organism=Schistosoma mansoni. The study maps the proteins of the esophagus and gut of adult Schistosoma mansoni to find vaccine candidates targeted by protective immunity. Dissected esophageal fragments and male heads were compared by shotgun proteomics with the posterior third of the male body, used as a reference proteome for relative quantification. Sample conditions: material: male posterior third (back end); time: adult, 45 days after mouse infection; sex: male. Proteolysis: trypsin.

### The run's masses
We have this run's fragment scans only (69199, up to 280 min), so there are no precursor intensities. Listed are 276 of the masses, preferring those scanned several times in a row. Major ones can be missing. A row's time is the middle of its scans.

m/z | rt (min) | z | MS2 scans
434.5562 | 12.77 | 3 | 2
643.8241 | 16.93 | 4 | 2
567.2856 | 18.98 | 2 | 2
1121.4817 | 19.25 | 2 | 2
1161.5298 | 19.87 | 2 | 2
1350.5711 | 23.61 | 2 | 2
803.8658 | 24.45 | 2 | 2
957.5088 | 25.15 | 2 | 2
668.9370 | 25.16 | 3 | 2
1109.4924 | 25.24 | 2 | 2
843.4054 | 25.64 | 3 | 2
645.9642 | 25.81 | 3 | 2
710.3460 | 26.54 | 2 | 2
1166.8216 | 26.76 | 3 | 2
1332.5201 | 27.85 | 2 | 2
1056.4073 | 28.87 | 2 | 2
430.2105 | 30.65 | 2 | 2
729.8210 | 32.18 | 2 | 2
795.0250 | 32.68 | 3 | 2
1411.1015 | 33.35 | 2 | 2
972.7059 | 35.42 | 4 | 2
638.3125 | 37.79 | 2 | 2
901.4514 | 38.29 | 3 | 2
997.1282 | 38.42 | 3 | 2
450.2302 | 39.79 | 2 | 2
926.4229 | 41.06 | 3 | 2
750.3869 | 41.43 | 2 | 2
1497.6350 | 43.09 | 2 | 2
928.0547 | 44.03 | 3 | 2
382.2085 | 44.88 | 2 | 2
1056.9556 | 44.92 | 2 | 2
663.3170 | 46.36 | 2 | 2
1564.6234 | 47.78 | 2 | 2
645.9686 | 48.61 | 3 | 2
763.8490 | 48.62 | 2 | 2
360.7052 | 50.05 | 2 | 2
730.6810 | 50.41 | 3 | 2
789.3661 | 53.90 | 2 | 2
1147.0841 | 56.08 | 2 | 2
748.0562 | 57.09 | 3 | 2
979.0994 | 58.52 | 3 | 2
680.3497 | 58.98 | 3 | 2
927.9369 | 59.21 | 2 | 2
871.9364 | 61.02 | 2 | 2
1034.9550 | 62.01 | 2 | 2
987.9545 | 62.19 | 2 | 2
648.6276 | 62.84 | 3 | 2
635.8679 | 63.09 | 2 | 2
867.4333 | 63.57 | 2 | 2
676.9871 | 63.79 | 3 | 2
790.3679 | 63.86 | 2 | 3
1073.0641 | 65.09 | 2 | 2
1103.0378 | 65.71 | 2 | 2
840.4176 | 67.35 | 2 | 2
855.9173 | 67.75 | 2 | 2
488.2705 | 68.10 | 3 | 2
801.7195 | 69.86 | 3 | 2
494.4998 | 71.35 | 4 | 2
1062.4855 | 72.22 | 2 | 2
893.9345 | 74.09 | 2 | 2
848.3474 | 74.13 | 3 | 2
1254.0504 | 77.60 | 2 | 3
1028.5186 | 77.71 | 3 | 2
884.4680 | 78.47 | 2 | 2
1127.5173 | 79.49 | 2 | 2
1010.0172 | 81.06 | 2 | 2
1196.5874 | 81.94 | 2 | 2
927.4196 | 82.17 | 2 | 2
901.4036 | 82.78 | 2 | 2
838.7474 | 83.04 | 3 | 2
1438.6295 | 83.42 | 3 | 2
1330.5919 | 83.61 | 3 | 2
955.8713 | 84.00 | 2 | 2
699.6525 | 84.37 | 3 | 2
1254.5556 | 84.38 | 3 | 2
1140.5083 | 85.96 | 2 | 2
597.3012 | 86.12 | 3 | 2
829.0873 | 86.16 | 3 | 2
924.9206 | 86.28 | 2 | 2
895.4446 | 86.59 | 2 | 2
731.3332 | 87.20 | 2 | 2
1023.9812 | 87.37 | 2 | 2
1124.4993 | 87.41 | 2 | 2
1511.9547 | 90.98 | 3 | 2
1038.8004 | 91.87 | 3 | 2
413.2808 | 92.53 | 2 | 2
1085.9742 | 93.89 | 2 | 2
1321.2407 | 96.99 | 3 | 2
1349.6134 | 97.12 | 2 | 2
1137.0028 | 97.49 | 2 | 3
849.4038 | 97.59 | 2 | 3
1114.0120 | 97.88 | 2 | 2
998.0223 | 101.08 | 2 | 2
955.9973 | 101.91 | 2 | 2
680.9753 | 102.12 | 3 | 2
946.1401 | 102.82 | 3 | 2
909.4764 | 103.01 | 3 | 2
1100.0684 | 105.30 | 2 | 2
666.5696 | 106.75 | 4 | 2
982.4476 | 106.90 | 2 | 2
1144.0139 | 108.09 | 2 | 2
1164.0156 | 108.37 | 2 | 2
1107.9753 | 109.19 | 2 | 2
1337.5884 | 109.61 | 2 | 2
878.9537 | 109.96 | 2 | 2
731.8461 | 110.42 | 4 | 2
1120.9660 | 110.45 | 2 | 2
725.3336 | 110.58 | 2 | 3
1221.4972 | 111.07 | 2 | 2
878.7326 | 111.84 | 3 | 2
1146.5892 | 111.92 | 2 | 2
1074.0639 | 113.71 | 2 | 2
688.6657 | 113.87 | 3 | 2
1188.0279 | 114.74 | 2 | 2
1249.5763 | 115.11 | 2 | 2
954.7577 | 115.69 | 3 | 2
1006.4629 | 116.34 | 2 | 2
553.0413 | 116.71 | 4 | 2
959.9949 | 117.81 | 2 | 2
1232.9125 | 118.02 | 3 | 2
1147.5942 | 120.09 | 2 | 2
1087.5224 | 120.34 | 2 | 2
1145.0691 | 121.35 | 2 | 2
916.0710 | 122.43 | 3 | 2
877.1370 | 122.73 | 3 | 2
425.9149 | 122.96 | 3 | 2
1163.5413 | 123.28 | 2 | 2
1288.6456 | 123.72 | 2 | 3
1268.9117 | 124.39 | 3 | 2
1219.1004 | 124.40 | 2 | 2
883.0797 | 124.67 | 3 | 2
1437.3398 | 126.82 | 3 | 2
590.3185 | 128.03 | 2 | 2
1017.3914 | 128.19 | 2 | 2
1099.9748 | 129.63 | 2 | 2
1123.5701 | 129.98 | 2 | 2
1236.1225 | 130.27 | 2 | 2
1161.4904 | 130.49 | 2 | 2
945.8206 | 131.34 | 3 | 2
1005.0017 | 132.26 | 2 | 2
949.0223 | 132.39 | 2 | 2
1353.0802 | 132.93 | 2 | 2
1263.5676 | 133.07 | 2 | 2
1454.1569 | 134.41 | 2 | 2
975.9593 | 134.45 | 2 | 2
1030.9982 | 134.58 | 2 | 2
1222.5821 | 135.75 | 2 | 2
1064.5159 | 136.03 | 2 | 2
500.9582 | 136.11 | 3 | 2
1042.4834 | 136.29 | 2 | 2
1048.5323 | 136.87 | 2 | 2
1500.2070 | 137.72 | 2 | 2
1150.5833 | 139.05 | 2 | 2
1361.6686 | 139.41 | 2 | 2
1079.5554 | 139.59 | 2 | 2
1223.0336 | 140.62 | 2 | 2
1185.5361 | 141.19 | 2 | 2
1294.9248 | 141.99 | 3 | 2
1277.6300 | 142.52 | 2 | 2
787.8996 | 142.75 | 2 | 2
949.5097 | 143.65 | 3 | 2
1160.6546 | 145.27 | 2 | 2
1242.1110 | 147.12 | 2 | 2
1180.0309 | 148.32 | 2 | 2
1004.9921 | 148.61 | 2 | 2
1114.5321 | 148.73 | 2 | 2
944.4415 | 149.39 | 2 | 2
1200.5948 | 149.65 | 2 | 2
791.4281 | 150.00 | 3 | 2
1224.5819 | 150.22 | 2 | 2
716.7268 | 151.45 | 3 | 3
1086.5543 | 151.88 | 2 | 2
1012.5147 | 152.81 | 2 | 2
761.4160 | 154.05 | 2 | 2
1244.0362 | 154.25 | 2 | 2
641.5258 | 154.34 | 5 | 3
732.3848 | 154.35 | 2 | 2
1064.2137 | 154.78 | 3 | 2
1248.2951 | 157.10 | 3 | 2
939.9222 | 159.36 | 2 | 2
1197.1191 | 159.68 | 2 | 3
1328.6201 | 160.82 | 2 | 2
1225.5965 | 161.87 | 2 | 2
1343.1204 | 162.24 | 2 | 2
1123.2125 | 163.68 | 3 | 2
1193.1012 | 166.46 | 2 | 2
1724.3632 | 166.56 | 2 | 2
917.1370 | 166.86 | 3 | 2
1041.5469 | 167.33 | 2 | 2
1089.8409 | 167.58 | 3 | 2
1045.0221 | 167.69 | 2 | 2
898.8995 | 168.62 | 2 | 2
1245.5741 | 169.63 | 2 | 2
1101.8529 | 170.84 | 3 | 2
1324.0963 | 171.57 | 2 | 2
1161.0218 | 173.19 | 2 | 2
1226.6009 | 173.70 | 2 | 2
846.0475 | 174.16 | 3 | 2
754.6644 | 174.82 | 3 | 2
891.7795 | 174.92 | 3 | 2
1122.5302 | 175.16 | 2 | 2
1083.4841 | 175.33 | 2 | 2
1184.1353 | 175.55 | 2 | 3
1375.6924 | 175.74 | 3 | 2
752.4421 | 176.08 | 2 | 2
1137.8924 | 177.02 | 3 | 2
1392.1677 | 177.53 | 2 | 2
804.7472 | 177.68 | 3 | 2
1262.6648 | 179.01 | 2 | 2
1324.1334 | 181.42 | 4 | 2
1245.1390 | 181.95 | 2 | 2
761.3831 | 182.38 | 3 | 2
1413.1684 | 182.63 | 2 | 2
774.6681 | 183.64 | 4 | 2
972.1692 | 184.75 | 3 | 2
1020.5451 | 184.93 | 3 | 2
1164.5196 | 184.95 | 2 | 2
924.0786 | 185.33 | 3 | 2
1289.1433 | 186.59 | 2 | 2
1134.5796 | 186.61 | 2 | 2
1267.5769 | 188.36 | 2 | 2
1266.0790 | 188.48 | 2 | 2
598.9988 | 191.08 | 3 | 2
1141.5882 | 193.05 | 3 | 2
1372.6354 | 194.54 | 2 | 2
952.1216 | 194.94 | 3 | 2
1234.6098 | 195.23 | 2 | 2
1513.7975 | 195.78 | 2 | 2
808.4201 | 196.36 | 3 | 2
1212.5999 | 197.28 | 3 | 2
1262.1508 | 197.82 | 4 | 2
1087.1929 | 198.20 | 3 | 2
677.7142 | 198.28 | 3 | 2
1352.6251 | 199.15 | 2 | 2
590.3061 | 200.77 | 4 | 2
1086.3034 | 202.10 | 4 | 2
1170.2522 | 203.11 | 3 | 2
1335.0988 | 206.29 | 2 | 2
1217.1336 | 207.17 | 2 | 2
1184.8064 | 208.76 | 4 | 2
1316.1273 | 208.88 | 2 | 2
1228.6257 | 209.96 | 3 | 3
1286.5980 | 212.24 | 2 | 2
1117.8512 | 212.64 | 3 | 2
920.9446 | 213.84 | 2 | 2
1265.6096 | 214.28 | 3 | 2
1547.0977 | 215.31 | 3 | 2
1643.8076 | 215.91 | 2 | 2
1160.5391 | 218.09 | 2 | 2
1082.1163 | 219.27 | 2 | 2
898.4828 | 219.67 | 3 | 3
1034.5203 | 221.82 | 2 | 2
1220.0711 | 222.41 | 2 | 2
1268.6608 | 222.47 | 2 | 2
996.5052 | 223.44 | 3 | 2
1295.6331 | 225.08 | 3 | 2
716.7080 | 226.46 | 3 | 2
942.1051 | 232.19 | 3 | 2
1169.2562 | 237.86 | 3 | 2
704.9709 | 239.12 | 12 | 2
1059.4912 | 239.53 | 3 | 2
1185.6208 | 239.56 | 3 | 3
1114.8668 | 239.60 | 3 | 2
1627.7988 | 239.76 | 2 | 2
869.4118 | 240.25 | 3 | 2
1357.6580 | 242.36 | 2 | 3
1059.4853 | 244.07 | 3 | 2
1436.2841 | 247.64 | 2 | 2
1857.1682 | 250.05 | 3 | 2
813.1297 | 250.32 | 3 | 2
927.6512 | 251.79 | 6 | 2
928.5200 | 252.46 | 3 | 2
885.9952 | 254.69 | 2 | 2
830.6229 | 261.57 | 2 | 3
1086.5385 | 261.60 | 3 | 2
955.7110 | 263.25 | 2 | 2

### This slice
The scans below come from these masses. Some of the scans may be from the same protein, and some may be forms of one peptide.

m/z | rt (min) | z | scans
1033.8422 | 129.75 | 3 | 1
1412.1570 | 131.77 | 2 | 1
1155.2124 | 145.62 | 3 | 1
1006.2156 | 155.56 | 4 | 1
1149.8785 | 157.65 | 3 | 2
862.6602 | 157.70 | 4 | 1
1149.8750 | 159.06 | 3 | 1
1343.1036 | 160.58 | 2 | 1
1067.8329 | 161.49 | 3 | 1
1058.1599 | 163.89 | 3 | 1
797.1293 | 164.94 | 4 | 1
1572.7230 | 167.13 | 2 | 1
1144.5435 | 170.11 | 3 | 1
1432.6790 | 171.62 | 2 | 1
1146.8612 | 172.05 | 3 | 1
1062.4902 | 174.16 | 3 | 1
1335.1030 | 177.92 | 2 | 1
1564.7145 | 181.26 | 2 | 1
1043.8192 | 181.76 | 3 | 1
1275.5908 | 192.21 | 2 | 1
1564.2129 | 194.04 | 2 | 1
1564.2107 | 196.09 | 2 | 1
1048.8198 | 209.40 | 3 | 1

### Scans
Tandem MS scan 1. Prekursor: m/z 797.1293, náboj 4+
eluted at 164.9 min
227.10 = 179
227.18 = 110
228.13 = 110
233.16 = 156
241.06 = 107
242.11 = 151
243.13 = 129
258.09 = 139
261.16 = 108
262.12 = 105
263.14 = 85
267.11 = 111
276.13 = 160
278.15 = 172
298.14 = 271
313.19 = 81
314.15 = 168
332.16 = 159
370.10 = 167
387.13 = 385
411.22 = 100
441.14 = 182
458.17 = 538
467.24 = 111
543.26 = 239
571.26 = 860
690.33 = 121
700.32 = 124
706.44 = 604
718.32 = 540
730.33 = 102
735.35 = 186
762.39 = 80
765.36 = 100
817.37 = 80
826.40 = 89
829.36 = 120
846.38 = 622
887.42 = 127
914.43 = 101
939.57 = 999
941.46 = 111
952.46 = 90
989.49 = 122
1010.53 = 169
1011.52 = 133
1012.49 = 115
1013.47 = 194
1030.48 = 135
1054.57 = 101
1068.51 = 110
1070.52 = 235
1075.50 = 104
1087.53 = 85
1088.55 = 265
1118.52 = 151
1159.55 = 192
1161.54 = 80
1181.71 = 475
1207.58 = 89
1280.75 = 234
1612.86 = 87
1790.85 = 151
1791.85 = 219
Putative IDs:
1. C(+57.02)PEALFQPSFLGM(+57.02)ESAGVHETTFNSIMK [20%]
2. C(+57.02)PEALFQPSFLGMESAGVH(+57.02)ETTFNSIMK [5%]
3. C(+57.02)PEALFQPSFLGME(+57.02)SAGVHETTFNSIMK [5%]
4. something unlisted [70%]
Positional isomers that this scan does not fully resolve.
Annotated peaks for the first candidate:
internal AGV 228.13
b2 258.09
y2 278.15
internal PEA 298.14
internal PSF 332.16
b3 387.13
internal PEAL 411.22
b4 458.17
a5 543.26
b5 571.26
b6-H2O 700.32
b6 718.32
y15-NH3²⁺ 817.37
b7-NH3 829.36
b7 846.38
y9 1070.52
y21-H2O²⁺ 1161.54
y10 1207.58

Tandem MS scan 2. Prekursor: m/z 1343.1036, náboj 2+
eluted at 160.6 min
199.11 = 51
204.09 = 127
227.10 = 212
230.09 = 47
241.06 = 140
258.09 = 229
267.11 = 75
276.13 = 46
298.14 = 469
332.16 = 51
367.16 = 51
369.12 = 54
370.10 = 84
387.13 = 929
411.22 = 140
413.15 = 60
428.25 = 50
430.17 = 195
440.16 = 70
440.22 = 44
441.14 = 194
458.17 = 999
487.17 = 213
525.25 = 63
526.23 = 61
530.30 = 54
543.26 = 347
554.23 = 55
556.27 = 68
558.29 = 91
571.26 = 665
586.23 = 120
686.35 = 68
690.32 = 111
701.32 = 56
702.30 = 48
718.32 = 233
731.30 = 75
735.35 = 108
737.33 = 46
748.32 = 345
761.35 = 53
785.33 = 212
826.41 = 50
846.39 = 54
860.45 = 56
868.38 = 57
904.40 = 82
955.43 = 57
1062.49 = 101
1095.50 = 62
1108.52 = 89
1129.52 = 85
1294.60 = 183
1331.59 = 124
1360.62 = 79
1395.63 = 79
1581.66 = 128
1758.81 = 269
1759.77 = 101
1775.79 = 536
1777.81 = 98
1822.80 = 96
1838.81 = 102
Putative IDs:
1. C(+57.02)PEALFQPSFLGM(+15.99)ESAGVHETTFN [80%]
2. C(+57.02)PEALFQP(+15.99)SFLGMESAGVHETTFN [10%]
Positional isomers that this scan does not fully resolve.
Annotated peaks for the first candidate:
internal PE-CO 199.11
internal PE 227.10
a2 230.09
b2 258.09
internal HE 267.11
internal FQ 276.13
internal PEA 298.14
internal PSF 332.16
b3-H2O 369.12
b3 387.13
internal PEAL 411.22
a4 430.17
b4-H2O 440.16
b4 458.17
a5 543.26
internal PEALF 558.29
b5 571.26
internal PEALFQ 686.35
a6 690.32
b6 718.32
y6-NH3 731.30
y6 748.32
b7 846.39
y8 904.40
y10 1062.49
y13-CH4SO 1331.59
y17-NH3 1822.80
b17 1838.81

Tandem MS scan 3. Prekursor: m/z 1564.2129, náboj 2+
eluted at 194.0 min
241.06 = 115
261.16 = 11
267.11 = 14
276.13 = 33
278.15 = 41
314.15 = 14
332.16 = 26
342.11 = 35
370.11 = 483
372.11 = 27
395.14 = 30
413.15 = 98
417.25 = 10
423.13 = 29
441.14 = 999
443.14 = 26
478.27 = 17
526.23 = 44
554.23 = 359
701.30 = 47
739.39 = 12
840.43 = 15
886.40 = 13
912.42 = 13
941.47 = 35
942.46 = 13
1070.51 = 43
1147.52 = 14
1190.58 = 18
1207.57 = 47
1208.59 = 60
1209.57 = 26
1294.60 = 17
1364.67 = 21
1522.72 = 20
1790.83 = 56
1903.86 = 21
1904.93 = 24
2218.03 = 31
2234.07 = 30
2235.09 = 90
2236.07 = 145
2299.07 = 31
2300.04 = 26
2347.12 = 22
Putative IDs:
1. C(+39.99)PEALFQPSFLGM(+15.99)ESAGVHETTFNSIMK [30%]
2. C(+39.99)PEALFQP(+15.99)SFLGMESAGVHETTFNSIMK [5%]
3. something unlisted [65%]
Positional isomers that this scan does not fully resolve.
Annotated peaks for the first candidate:
b2 241.06
internal LF 261.16
internal HE 267.11
internal FQ 276.13
y2 278.15
internal PSF-H2O 314.15
internal PSF 332.16
a3 342.11
b3 370.11
a4 413.15
b4-H2O 423.13
b4 441.14
y4 478.27
a5 526.23
b5 554.23
b6 701.30
y6 739.39
y7 840.43
y8 941.47
y9 1070.51
y10 1207.57
y17-CH4SO 1790.83
y21 2299.07

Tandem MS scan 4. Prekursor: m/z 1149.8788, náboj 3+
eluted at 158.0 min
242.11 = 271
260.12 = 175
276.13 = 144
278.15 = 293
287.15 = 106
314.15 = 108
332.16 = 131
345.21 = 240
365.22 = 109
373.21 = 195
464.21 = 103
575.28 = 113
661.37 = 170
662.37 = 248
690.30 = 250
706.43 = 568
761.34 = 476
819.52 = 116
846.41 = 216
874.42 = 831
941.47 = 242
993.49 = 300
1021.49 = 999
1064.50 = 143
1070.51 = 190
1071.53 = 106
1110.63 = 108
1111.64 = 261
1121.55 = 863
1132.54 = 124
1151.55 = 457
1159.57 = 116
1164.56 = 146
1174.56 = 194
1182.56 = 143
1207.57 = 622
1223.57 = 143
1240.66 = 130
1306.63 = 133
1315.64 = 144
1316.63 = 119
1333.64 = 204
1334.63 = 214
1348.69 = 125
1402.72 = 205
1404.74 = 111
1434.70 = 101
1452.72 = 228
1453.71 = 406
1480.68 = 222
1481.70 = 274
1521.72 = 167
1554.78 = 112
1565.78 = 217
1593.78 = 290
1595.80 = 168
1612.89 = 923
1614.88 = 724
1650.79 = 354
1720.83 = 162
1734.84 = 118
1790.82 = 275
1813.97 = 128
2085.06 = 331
Putative IDs:
1. FRC(+57.02)PEALFQPSFLGM(+15.99)ESAGVHETTFNSIMK [99%]
Annotated peaks:
y2 278.15
b2-NH3 287.15
internal PSF-H2O 314.15
internal PSF 332.16
b3 464.21
b9²⁺ 575.28
b5 690.30
b6 761.34
b7 874.42
y8 941.47
a8 993.49
b8 1021.49
y9 1070.51
b9-NH3 1132.54
y10 1207.57
y11 1306.63
b11 1333.64
b11 13C 1334.63
y13 1434.70
b12 1480.68
b12 13C 1481.70
y14 1521.72
a13 1565.78
b13 1593.78
b14 1650.79
y17-CH4SO 1790.82

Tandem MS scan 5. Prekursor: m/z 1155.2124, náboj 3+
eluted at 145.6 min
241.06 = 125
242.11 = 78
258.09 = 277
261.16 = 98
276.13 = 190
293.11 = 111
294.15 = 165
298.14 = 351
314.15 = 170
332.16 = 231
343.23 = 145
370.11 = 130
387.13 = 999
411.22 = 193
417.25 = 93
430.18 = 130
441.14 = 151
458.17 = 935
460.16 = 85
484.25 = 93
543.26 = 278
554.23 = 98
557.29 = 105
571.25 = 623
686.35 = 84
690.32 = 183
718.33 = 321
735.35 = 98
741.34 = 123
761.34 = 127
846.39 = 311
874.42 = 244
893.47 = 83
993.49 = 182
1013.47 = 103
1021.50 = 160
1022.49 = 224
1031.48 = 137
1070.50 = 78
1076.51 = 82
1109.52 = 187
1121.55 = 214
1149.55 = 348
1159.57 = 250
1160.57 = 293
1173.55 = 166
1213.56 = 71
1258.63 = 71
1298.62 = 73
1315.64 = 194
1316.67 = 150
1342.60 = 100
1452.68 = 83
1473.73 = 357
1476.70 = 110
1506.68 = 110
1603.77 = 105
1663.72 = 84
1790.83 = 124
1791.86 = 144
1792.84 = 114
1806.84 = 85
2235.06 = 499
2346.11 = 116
Compared with scan 4, this peptide measures about 16.00 Da heavier. The peaks in common include scan 4's b6, b7 and b8. Shifted by that mass: that scan's y2 to 294.15.
Putative IDs:
1. FRC(+57.02)PEALFQPSFLGM(+15.99)ESAGVHETTFNSIM(+15.99)K [60%]
2. something unlisted [40%]
Annotated peaks:
y2 294.15
y3-CH4SO 343.23
b4-H2O 543.26
y12²⁺ 690.32
b6 761.34
b7 874.42
y8-CH4SO 893.47
b8 1021.50
y20²⁺ 1109.52
b9 1149.55
y10-CH4SO 1159.57
y10-CH4SO 13C 1160.57
y22-NH3²⁺ 1213.56
b11-H2O 1315.64
y14-CH4SO 1473.73
b26-H2O²⁺ 1476.70
y17-CH4SO 1806.84

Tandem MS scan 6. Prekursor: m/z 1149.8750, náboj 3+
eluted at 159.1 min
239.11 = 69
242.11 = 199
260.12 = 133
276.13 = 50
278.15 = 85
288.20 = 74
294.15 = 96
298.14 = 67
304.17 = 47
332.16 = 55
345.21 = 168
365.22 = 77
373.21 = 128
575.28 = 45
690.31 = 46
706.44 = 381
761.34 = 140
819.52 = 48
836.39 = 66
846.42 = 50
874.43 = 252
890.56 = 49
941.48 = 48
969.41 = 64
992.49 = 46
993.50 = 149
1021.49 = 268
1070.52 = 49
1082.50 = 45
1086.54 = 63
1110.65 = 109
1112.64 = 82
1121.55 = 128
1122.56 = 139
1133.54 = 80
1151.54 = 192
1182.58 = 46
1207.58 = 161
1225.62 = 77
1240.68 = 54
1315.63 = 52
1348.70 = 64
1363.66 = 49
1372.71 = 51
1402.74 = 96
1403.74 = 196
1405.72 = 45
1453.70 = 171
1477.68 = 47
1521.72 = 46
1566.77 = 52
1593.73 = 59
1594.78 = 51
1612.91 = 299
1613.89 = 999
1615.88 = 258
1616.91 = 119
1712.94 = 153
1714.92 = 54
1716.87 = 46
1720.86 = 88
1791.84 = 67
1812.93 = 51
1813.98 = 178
Same precursor as scan 4. Recurring here: that scan's b7, b8, b9²⁺, y2, y8, y9, y10 and y14.
Putative IDs:
1. FRC(+57.02)PEALFQPSFLGM(+15.99)ESAGVHETTFNSIMK [90%]
Annotated peaks:
y2 278.15
b2 304.17
b9²⁺ 575.28
b5 690.31
b6 761.34
b7 874.43
y8 941.48
a8 993.50
b8 1021.49
y9 1070.52
y10 1207.58
b11-H2O 1315.63
y12 1363.66
y14 1521.72

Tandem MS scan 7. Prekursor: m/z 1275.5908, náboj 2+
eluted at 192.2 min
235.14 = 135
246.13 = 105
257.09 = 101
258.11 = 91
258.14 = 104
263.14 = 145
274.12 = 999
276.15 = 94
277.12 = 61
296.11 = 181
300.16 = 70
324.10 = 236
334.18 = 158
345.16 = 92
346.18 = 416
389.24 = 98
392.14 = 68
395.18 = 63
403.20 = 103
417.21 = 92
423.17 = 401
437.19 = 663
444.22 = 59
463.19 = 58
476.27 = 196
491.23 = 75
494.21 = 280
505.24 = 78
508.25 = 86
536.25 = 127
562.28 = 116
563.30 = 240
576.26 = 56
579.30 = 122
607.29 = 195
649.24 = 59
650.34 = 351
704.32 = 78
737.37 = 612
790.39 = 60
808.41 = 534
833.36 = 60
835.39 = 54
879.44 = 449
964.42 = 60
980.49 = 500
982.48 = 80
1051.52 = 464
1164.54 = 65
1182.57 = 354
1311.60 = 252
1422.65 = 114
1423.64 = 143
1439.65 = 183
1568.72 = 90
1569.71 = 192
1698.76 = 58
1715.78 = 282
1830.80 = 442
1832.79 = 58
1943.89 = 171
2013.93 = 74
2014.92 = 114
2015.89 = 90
Putative IDs:
1. LC(+57.02)YVALDFEQEMATAASSSSLEK [99%]
Annotated peaks:
internal YV-CO 235.14
a2 246.13
internal EQ 258.11
y2-H2O 258.14
internal YV 263.14
b2 274.12
y2 276.15
internal FE 277.12
internal C(+57.02)Y-CO 296.11
internal C(+57.02)Y 324.10
internal YVA 334.18
y3 389.24
internal DFE 392.14
internal C(+57.02)YV 423.17
b3 437.19
y4 476.27
internal C(+57.02)YVA 494.21
b4 536.25
y5 563.30
a5 579.30
b5 607.29
y6 650.34
y7 737.37
y8-H2O 790.39
y8 808.41
b7 835.39
y9 879.44
y10 980.49
y11 1051.52
y12-H2O 1164.54
y12 1182.57
y13 1311.60
y14-NH3 1422.65
y14 1439.65
y15 1568.72
y16-NH3 1698.76
y16 1715.78
y17 1830.80
y18 1943.89
y19 2014.92

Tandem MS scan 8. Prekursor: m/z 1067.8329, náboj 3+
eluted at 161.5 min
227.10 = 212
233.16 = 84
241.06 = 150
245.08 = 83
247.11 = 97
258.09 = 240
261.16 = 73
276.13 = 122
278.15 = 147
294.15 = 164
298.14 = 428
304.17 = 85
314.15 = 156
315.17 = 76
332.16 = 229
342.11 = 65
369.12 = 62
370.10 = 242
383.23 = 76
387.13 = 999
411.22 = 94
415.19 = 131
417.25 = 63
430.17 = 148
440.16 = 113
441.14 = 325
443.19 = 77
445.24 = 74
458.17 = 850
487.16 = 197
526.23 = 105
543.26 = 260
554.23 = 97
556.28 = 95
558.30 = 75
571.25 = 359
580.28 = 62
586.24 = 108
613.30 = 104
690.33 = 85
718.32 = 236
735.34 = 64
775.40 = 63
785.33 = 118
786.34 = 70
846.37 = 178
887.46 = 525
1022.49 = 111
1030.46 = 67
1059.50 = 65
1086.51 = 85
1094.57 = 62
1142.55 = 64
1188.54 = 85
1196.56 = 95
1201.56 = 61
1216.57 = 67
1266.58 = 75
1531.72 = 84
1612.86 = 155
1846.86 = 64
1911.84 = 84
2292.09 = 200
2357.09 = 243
Putative IDs:
1. C(+57.02)PEALFQPSFLGMESAGVH(+57.02)ETTFNSIM(+15.99)K [30%]
2. something unlisted [70%]
Annotated peaks:
b2 258.09
y2-H2O 276.13
y2 294.15
internal PEA 298.14
internal PSF-H2O 314.15
internal NSI 315.17
internal PSF 332.16
b3-H2O 369.12
b3 387.13
internal PEAL 411.22
a4 430.17
b4-H2O 440.16
internal PSFL 445.24
b4 458.17
a5 543.26
b5 571.25
y11²⁺ 690.33
b6 718.32
b7 846.37
b9 1030.46
y9 1086.51
y17 1911.84
y21-CH4SO 2292.09

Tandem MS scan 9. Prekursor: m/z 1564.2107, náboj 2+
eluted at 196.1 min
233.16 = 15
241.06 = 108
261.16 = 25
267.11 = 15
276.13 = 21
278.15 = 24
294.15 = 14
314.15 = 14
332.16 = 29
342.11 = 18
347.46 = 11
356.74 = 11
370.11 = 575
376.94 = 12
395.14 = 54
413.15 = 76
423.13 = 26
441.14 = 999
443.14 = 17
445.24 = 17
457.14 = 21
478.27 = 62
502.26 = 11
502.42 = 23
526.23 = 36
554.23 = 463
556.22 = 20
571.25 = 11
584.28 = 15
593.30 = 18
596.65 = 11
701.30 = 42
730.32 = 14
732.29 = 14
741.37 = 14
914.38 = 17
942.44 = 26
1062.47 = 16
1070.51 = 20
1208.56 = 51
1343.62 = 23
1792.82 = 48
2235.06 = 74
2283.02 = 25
Putative IDs:
1. C(+39.99)PEALFQPSFLGM(+15.99)ESAGVHETTFNSIMK [30%]
2. C(+39.99)PEALFQP(+15.99)SFLGMESAGVHETTFNSIMK [5%]
3. something unlisted [65%]
Positional isomers that this scan does not fully resolve.
Annotated peaks for the first candidate:
internal LF-CO 233.16
b2 241.06
internal LF 261.16
internal HE 267.11
internal FQ 276.13
y2 278.15
internal PSF-H2O 314.15
internal PSF 332.16
a3 342.11
b3 370.11
a4 413.15
b4-H2O 423.13
b4 441.14
internal PSFL 445.24
y4 478.27
internal PSFLG 502.26
a5 526.23
b5 554.23
b6 701.30
y9 1070.51
y21-CH4SO 2235.06

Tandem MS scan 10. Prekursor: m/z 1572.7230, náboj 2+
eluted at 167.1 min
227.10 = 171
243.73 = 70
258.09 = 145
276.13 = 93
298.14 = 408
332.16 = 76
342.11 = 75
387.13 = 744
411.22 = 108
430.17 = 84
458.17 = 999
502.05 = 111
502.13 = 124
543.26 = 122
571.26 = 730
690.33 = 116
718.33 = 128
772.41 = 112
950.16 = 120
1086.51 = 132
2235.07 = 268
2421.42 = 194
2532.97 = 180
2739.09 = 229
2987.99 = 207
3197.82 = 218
Compared with scan 6, the neutral mass is about 303.17 Da lighter. Shifted by that mass: that scan's b5 to 387.13 (b3 here), b6 to 458.17 (b4 here), b7 to 571.26 (b5 here), b8 to 718.33 (b6 here).
Putative IDs:
1. C(+57.02)PEALFQPSFLGMESAGVHETTFNSIM(+15.99)K [55%]
2. something unlisted [45%]
Annotated peaks:
internal PE 227.10
b2 258.09
internal FQ 276.13
internal PEA 298.14
b3 387.13
internal PEAL 411.22
b4 458.17
a5 543.26
b5 571.26
a6 690.33
b6 718.33
y9 1086.51
y21-CH4SO 2235.07

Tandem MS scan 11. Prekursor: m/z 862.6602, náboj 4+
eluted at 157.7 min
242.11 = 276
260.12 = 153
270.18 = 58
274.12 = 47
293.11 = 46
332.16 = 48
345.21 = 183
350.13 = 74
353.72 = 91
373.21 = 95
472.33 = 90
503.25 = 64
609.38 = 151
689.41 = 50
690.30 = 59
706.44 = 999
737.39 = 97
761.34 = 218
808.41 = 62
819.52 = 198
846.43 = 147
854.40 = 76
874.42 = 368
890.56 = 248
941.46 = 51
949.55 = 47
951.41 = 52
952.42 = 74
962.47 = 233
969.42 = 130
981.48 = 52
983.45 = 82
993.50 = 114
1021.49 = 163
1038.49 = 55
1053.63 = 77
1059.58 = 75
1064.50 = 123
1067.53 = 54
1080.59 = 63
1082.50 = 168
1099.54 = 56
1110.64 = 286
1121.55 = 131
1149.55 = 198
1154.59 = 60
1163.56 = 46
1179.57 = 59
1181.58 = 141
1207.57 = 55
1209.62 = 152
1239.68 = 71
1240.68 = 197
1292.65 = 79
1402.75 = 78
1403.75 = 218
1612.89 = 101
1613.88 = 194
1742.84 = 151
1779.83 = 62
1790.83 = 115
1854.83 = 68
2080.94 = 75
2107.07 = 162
The same neutral mass as scan 4, at another charge and at about the same time. Shared peaks include that scan's b5, b6, b7, b8 and y10.
Putative IDs:
1. FRC(+57.02)PEALFQPSFLGM(+15.99)ESAGVHETTFNSIMK [90%]
Annotated peaks:
b5 690.30
b6 761.34
a7 846.43
b7 874.42
a8 993.50
b8 1021.49
a9 1121.55
b9 1149.55
y10 1207.57
b15-H2O 1779.83
y17-CH4SO 1790.83
y17 1854.83

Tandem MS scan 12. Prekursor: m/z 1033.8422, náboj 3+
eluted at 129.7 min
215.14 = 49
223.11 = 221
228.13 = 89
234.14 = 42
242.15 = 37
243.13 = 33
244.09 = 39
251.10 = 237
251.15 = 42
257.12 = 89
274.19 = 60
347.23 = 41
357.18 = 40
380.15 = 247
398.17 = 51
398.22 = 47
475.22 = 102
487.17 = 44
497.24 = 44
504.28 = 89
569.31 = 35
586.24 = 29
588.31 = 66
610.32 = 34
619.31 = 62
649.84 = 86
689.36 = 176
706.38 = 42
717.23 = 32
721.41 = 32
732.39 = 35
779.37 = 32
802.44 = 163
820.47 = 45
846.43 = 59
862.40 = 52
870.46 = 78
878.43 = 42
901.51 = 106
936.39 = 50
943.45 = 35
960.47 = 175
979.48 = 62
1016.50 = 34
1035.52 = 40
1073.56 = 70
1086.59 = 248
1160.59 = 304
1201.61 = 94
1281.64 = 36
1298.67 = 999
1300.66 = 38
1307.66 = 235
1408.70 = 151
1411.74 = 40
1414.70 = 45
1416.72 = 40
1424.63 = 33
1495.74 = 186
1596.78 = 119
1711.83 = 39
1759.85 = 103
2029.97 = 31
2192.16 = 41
Putative IDs:
1. EM(+15.99)ATAASSSSLEKSYELPDGQVITIGNER [90%]
Annotated peaks:
internal SYE 380.15
internal PDGQ 398.17
y4 475.22
internal PDGQV 497.24
y5 588.31
internal PDGQVI 610.32
y12²⁺ 649.84
y6 689.36
y13²⁺ 706.38
y7 802.44
y8 901.51
y10 1086.59
y11 1201.61
y12-NH3 1281.64
y12 1298.67
y13 1411.74

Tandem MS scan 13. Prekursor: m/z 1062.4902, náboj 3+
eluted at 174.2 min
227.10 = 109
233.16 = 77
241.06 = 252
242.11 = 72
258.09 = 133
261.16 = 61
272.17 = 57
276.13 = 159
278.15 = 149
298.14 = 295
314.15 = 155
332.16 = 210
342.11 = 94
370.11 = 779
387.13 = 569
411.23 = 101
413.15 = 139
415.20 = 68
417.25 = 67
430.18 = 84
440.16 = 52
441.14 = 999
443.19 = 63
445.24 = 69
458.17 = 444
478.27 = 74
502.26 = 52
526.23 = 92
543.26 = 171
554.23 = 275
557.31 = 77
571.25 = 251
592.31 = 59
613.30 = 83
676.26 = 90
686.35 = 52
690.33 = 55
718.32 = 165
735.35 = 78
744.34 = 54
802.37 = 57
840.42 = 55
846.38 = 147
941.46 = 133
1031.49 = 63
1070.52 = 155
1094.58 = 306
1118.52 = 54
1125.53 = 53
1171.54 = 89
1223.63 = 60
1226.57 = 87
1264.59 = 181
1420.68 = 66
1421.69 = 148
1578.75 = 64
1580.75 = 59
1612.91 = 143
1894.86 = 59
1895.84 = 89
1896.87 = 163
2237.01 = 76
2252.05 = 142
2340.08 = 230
Compared with scan 6, the neutral mass is about 262.15 Da lighter. The peaks in common include scan 6's y2, y8 and y9.
Putative IDs:
1. C(+57.02)PEALFQPSFLGMESAGVH(+57.02)ETTFNSIMK [90%]
Annotated peaks:
b2 258.09
y2 278.15
internal PEA 298.14
internal PSF-H2O 314.15
internal PSF 332.16
b3 387.13
internal PEAL 411.23
a4 430.18
b4-H2O 440.16
internal PSFL 445.24
b4 458.17
y4 478.27
internal PSFLG 502.26
a5 543.26
b5 571.25
y5 592.31
internal PEALFQ 686.35
a6 690.33
b6 718.32
y7 840.42
b7 846.38
y8 941.46
y9 1070.52
y10 1264.59
y12 1420.68
y14 1578.75
y17 1895.84
y21 2340.08

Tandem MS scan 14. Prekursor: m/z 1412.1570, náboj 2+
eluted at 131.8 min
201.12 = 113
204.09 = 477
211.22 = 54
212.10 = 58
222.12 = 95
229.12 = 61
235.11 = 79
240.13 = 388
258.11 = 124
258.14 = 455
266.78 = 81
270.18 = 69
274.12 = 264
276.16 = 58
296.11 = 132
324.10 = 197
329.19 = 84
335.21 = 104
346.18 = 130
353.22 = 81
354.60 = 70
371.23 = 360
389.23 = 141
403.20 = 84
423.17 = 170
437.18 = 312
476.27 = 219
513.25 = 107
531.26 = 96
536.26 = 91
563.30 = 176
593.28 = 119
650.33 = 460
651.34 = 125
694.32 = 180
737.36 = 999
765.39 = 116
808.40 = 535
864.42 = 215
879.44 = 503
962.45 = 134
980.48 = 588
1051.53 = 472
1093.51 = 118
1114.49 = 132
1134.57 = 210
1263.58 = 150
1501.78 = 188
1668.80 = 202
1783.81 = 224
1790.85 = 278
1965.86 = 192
Compared with scan 7, the neutral mass is about 273.13 Da heavier. Shared peaks include that scan's y4, y5, y6, y7, y8, y9, y10 and y11.
Putative IDs:
1. EKLC(+57.02)YVALDFEQEM(+15.99)ATAASSSSLEK [99%]
Annotated peaks:
internal SL 201.12
internal LD 229.12
b2-H2O 240.13
b2 258.14
internal LC(+57.02) 274.12
y2 276.16
internal C(+57.02)Y-CO 296.11
internal C(+57.02)Y 324.10
b3-H2O 353.22
b3 371.23
y3 389.23
internal C(+57.02)YV 423.17
internal LC(+57.02)Y 437.18
y4 476.27
b4-H2O 513.25
b4 531.26
y5 563.30
y6 650.33
b5 694.32
y7 737.36
y8 808.40
b7 864.42
y9 879.44
y10 980.48
y11 1051.53
y12-CH4SO 1134.57

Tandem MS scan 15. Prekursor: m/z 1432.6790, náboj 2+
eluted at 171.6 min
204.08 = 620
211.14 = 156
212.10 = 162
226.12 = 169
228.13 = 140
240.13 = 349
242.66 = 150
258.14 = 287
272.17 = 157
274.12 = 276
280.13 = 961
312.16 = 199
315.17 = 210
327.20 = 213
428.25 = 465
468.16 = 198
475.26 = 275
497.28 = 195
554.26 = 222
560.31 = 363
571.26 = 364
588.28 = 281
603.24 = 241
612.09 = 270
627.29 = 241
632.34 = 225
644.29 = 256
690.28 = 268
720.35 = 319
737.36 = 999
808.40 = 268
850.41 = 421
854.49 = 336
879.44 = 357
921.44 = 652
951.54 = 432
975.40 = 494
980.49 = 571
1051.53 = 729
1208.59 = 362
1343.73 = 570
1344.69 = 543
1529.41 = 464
Putative IDs:
1. (+57.02)-EKLC(+57.02)YVALDFEQEMATAASSSSLEK [25%]
2. EK(+57.02)LC(+57.02)YVALDFEQEMATAASSSSLEK [5%]
3. something unlisted [70%]
Positional isomers that this scan does not fully resolve.
Annotated peaks for the first candidate:
y2-H2O 258.14
b2 315.17
b3 428.25
b4-NH3 571.26
b4 588.28
y6-H2O 632.34
y14²⁺ 720.35
y7 737.36
y8 808.40
b6 850.41
y9 879.44
b7 921.44
y10 980.49
y11 1051.53

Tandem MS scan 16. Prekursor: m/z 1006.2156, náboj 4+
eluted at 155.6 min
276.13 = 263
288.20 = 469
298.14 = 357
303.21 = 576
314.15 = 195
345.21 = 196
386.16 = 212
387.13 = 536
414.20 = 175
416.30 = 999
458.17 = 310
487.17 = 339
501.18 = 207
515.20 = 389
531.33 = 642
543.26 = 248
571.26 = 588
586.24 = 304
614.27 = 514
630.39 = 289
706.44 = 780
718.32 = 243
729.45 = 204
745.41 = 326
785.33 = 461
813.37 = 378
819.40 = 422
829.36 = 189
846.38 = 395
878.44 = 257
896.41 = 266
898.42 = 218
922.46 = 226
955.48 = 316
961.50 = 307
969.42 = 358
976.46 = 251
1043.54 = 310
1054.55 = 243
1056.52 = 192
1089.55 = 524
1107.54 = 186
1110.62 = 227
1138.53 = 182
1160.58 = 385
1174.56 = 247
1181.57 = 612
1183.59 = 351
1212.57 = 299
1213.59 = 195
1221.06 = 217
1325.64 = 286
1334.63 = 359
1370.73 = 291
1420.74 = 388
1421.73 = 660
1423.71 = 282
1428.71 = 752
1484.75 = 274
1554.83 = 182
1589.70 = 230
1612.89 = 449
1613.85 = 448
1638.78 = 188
Putative IDs:
1. C(+57.02)PEALFQPSFLGM(+15.99)ESAGVHETTFNSIMKC(+47.98)DVDIRK [15%]
2. C(+57.02)PEALFQPSFLGMESAGVHETTFNSIM(+15.99)KC(+47.98)DVDIRK [15%]
3. C(+57.02)PEALFQP(+15.99)SFLGMESAGVHETTFNSIMKC(+47.98)DVDIRK [5%]
4. something unlisted [65%]
Positional isomers that this scan does not fully resolve.
Annotated peaks for the first candidate:
internal PEA 298.14
y2 303.21
b3 387.13
y3 416.30
b4 458.17
y4 531.33
a5 543.26
b5 571.26
y5 630.39
b6 718.32
y6 745.41
b7-NH3 829.36
b7 846.38
y7 896.41
y9-NH3 1138.53
y32³⁺ 1212.57

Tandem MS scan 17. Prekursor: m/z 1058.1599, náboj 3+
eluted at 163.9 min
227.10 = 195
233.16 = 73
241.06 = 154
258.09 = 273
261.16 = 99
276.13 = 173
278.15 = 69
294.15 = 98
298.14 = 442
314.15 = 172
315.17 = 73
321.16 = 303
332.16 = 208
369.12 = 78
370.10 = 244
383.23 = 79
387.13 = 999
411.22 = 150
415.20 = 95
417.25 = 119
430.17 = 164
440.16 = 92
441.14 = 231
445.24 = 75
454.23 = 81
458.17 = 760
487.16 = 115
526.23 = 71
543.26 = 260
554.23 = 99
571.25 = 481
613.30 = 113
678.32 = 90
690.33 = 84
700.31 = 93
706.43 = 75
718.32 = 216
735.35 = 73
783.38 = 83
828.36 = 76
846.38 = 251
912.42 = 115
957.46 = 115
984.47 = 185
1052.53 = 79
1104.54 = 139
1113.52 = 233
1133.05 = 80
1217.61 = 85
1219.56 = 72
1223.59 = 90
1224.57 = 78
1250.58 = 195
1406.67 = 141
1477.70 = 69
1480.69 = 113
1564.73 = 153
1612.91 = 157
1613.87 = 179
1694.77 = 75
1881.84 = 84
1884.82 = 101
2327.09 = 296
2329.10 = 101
Putative IDs:
1. C(+57.02)PEALFQPSFLGMES(+27.99)AGVHETTFNSIM(+15.99)K [25%]
2. C(+57.02)PEALFQPS(+27.99)FLGMESAGVHETTFNSIM(+15.99)K [10%]
3. something unlisted [65%]
Positional isomers that this scan does not fully resolve.
Annotated peaks for the first candidate:
b2 258.09
y2 294.15
internal PEA 298.14
internal PSF-H2O 314.15
internal NSI 315.17
internal PSF 332.16
b3-H2O 369.12
b3 387.13
internal PEAL 411.22
a4 430.17
b4-H2O 440.16
internal PSFL 445.24
b4 458.17
a5 543.26
b5 571.25
y12²⁺ 690.33
b6-H2O 700.31
b6 718.32
b7-H2O 828.36
b7 846.38
y8 957.46
y22-NH3²⁺ 1219.56
y10 1223.59
y15 1694.77
y21 2327.09

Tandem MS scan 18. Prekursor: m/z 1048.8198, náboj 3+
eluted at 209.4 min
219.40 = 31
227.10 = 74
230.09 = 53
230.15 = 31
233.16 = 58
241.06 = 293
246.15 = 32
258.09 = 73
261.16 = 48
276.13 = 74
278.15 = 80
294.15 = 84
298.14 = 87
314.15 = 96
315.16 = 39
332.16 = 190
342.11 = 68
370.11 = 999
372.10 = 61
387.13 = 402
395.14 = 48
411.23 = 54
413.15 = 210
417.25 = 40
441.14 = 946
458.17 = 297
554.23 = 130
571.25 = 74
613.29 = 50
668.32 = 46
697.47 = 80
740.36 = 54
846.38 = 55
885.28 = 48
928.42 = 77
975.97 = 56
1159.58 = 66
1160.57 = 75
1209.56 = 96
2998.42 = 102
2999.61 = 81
Putative IDs:
1. C(+57.02)PEALFQPSFLGMESAGVHETTFNSIM(+15.99)K [45%]
2. C(+57.02)PEALFQPSFLGM(+15.99)ESAGVHETTFNSIMK [15%]
3. something unlisted [40%]
Positional isomers that this scan does not fully resolve.
Annotated peaks for the first candidate:
a2 230.09
y2-CH4SO 230.15
b2 258.09
y2-H2O 276.13
y2 294.15
b3 387.13
b4 458.17
b5 571.25
b7 846.38

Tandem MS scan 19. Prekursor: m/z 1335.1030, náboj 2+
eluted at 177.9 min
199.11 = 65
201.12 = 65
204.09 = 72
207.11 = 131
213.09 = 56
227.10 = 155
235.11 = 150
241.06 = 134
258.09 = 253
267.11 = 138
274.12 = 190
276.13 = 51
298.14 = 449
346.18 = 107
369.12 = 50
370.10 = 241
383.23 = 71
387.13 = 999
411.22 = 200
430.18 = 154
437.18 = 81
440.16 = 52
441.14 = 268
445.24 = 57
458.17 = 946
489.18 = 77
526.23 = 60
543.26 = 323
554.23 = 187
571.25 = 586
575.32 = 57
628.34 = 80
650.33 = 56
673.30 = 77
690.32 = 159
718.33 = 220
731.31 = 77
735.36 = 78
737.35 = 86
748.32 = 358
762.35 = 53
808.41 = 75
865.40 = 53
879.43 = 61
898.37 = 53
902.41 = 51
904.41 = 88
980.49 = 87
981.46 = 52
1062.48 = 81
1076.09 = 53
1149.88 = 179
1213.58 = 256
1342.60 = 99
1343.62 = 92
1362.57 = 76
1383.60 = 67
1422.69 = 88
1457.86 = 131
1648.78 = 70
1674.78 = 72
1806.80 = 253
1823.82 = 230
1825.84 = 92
Against scan 13, the neutral mass is about 516.26 Da lighter. The peaks in common include that scan's b2, b3, b4, b5 and b6. Moved by the same mass: that scan's y10 to 748.32 (y6 here), y12 to 904.41 (y8 here), y14 to 1062.48 (y10 here), y21 to 1823.82 (y17 here).
Putative IDs:
1. C(+57.02)PEALFQPSFLGMESAGVHETTFN [90%]
Annotated peaks:
internal PE-CO 199.11
internal SF-CO 207.11
internal PE 227.10
internal SF 235.11
b2 258.09
internal HE 267.11
internal FQ 276.13
internal PEA 298.14
b3-H2O 369.12
b3 387.13
internal PEAL 411.22
a4 430.18
b4-H2O 440.16
internal PSFL 445.24
b4 458.17
a5 543.26
b5 571.25
a6 690.32
b6 718.33
y6 748.32
y8 904.41
y10 1062.48
y13-NH3 1362.57
y17-NH3 1806.80
y17 1823.82

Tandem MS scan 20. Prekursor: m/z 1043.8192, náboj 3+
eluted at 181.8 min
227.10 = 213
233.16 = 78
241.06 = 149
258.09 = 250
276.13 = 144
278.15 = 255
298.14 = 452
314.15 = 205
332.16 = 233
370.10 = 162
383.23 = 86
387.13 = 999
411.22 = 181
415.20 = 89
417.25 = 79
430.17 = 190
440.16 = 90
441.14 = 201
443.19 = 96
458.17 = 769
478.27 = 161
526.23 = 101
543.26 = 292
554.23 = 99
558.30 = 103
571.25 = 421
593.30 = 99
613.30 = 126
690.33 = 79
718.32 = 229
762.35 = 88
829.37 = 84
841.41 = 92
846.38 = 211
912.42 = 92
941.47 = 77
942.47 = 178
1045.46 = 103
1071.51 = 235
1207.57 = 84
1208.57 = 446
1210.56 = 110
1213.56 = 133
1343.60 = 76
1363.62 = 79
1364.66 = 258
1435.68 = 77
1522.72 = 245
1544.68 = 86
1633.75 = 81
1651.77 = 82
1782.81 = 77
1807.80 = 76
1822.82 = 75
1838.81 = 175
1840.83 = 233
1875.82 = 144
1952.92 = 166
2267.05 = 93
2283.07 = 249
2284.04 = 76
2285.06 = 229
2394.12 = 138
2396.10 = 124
Against scan 13, the neutral mass is about 56.01 Da lighter. Recurring here: scan 13's b2, b3, b4, b5, b6, b7, y2 and y4. Shifted by that mass: that scan's y10 to 1208.57, y12 to 1364.66, y14 to 1522.72, y21 to 2284.04.
Putative IDs:
1. C(+57.02)PEALFQPSFLGMESAGVHETTFN(+0.98)SIMK [99%]
Annotated peaks:
internal PE 227.10
b2 258.09
internal FQ 276.13
y2 278.15
internal PEA 298.14
internal PSF-H2O 314.15
internal PSF 332.16
b3 387.13
internal PEAL 411.22
a4 430.17
b4-H2O 440.16
b4 458.17
y4 478.27
a5 543.26
b5 571.25
y5 593.30
a6 690.33
b6 718.32
b7-NH3 829.37
y7 841.41
b7 846.38
y8 942.47
y9 1071.51
y10 1208.57
y25-NH3²⁺ 1363.62
y12 1364.66
y13 1435.68
y14 1522.72
y15-H2O 1633.75
y15 1651.77
y16 1782.81
b17 1822.82
y18 1952.92
y21-NH3 2267.05
y21 2284.04
y22-H2O 2394.12

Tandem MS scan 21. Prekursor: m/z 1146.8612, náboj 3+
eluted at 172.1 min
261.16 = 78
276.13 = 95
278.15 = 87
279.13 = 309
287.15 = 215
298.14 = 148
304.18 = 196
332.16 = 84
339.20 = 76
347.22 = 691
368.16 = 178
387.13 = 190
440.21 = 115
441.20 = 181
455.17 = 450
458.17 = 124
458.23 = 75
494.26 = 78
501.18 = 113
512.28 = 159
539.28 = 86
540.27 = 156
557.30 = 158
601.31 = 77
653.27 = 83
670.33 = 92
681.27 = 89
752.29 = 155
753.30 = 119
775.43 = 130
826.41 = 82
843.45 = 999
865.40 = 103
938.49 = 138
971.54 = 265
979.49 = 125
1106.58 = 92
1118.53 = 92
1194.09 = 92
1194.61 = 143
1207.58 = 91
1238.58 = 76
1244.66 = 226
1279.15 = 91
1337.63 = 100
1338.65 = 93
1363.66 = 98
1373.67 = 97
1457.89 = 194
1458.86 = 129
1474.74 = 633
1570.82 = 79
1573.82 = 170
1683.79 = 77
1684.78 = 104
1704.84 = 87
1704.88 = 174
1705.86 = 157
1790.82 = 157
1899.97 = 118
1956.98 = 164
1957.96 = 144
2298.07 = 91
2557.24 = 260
Putative IDs:
1. FRC(+47.98)PEALFQPSFLGM(+15.99)ESAGVHETTFNSIMK [30%]
2. FRC(+47.98)PEALFQP(+15.99)SFLGMESAGVHETTFNSIMK [10%]
3. something unlisted [60%]
Positional isomers that this scan does not fully resolve.
Annotated peaks for the first candidate:
y2 278.15
b2-NH3 287.15
b2 304.18
b3 455.17
a5 653.27
b5 681.27
b7 865.40
y10 1207.58
y12 1363.66

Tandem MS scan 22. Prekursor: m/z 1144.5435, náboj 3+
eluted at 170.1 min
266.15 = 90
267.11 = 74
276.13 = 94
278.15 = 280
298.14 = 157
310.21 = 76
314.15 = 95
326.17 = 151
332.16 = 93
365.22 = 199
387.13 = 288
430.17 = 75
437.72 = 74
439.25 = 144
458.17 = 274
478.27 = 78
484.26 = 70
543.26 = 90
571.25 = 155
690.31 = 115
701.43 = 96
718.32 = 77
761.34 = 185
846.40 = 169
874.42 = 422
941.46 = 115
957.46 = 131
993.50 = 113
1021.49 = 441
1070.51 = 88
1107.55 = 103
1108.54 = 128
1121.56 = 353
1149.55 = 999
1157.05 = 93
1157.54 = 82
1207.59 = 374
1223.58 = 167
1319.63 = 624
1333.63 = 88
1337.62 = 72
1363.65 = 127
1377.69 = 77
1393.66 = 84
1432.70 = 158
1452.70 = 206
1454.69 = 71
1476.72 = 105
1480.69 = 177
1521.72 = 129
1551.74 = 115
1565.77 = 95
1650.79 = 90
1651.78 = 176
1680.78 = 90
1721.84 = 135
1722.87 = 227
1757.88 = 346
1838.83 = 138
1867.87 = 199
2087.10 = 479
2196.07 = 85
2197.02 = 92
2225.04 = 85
Relative to scan 6, this peptide measures about 15.99 Da lighter. Shared peaks include that scan's b7, b8, y2, y8, y9, y10, y12 and y14.
Putative IDs:
1. FRC(+57.02)PEALFQPSFLGMESAGVHETTFNSIMK [99%]
Annotated peaks:
y2 278.15
internal PEA 298.14
internal PSF-H2O 314.15
internal PSF 332.16
internal C(+57.02)PE 387.13
b7²⁺ 437.72
internal C(+57.02)PEA 458.17
y4 478.27
b4-H2O 543.26
b5 690.31
b6 761.34
b7 874.42
y8 941.46
b8 1021.49
y9 1070.51
a9 1121.56
b9 1149.55
y10 1207.59
b11 1333.63
y12 1363.65
a12 1452.70
b12 1480.69
y14 1521.72
b14 1650.79
b14 13C 1651.78
y17 1838.83
b20 2225.04

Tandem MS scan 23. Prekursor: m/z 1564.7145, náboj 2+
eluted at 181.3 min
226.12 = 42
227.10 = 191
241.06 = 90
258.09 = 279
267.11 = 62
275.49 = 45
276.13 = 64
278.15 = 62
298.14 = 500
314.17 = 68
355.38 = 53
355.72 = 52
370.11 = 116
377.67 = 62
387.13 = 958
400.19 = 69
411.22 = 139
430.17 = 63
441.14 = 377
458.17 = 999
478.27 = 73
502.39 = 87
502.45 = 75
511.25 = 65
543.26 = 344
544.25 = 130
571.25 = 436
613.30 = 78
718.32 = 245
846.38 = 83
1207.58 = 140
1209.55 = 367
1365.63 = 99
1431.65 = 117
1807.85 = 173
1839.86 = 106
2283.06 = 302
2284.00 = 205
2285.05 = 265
Relative to scan 13, the neutral mass is about 57.03 Da lighter. Recurring here: scan 13's b2, b3, b4, b5, b6, b7, y2 and y4. Shifted by that mass: scan 13's y10 to 1207.58, y21 to 2283.06.
Putative IDs:
1. C(+57.02)PEALFQPSFLGMESAGVHETTFNSIMK [90%]
Annotated peaks:
internal QP 226.12
internal PE 227.10
b2 258.09
internal HE 267.11
y2 278.15
internal PEA 298.14
internal EAL 314.17
b3 387.13
internal PEAL 411.22
b4 458.17
y4 478.27
a5 543.26
b5 571.25
b6 718.32
b7 846.38
y10 1207.58
y21 2283.06

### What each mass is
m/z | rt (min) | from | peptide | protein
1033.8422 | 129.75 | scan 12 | EM(+15.99)ATAASSSSLEKSYELPDGQVITIGNER | Actin-2 (P53471)
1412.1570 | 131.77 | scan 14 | EKLC(+57.02)YVALDFEQEM(+15.99)ATAASSSSLEK | Actin-2 (P53471)
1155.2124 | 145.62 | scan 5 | FRC(+57.02)PEALFQPSFLGM(+15.99)ESAGVHETTFNSIM(+15.99)K (uncertain) | Actin-2 (P53471), if the peptide is right
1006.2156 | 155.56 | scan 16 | C(+57.02)PEALFQPSFLGM(+15.99)ESAGVHETTFNSIMKC(+47.98)DVDIRK (only a guess) | Actin-2 (P53471), if the peptide is right
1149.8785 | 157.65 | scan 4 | FRC(+57.02)PEALFQPSFLGM(+15.99)ESAGVHETTFNSIMK | Actin-2 (P53471)
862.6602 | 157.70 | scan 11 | FRC(+57.02)PEALFQPSFLGM(+15.99)ESAGVHETTFNSIMK | Actin-2 (P53471)
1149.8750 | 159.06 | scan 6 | FRC(+57.02)PEALFQPSFLGM(+15.99)ESAGVHETTFNSIMK | Actin-2 (P53471)
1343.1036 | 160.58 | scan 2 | C(+57.02)PEALFQPSFLGM(+15.99)ESAGVHETTFN (site uncertain) | Actin-2 (P53471)
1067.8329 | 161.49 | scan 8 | C(+57.02)PEALFQPSFLGMESAGVH(+57.02)ETTFNSIM(+15.99)K (only a guess) | Actin-2 (P53471), if the peptide is right
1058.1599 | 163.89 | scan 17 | C(+57.02)PEALFQPSFLGMES(+27.99)AGVHETTFNSIM(+15.99)K (only a guess) | Actin-2 (P53471), if the peptide is right
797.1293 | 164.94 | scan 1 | C(+57.02)PEALFQPSFLGM(+57.02)ESAGVHETTFNSIMK (only a guess) | Actin-2 (P53471), if the peptide is right
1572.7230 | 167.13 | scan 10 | C(+57.02)PEALFQPSFLGMESAGVHETTFNSIM(+15.99)K (uncertain) | Actin-2 (P53471), if the peptide is right
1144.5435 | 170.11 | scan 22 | FRC(+57.02)PEALFQPSFLGMESAGVHETTFNSIMK | Actin-2 (P53471)
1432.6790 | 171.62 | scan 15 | (+57.02)-EKLC(+57.02)YVALDFEQEMATAASSSSLEK (only a guess) | Actin-2 (P53471), if the peptide is right
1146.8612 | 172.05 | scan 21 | FRC(+47.98)PEALFQPSFLGM(+15.99)ESAGVHETTFNSIMK (only a guess) | Actin-2 (P53471), if the peptide is right
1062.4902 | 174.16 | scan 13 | C(+57.02)PEALFQPSFLGMESAGVH(+57.02)ETTFNSIMK | Actin-2 (P53471)
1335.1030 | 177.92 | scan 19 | C(+57.02)PEALFQPSFLGMESAGVHETTFN | Actin-2 (P53471)
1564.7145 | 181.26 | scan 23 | C(+57.02)PEALFQPSFLGMESAGVHETTFNSIMK | Actin-2 (P53471)
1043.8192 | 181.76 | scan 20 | C(+57.02)PEALFQPSFLGMESAGVHETTFN(+0.98)SIMK | Actin-2 (P53471)
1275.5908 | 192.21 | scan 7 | LC(+57.02)YVALDFEQEMATAASSSSLEK | Actin-2 (P53471)
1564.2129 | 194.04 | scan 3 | C(+39.99)PEALFQPSFLGM(+15.99)ESAGVHETTFNSIMK (only a guess) | Actin-2 (P53471), if the peptide is right
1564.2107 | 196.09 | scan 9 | C(+39.99)PEALFQPSFLGM(+15.99)ESAGVHETTFNSIMK (only a guess) | Actin-2 (P53471), if the peptide is right
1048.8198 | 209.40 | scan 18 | C(+57.02)PEALFQPSFLGMESAGVHETTFNSIM(+15.99)K (only a guess) | Actin-2 (P53471), if the peptide is right

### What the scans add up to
- Scans 2, 4, 6, 7, 11, 12, 13, 14, 19, 20, 22 and 23: 6 peptides of Actin-2 (P53471). These scans cover residues 215-285 of its 376 residues. Scans 1, 3, 5, 8, 9, 10, 15, 16, 17, 18 and 21 may belong here too.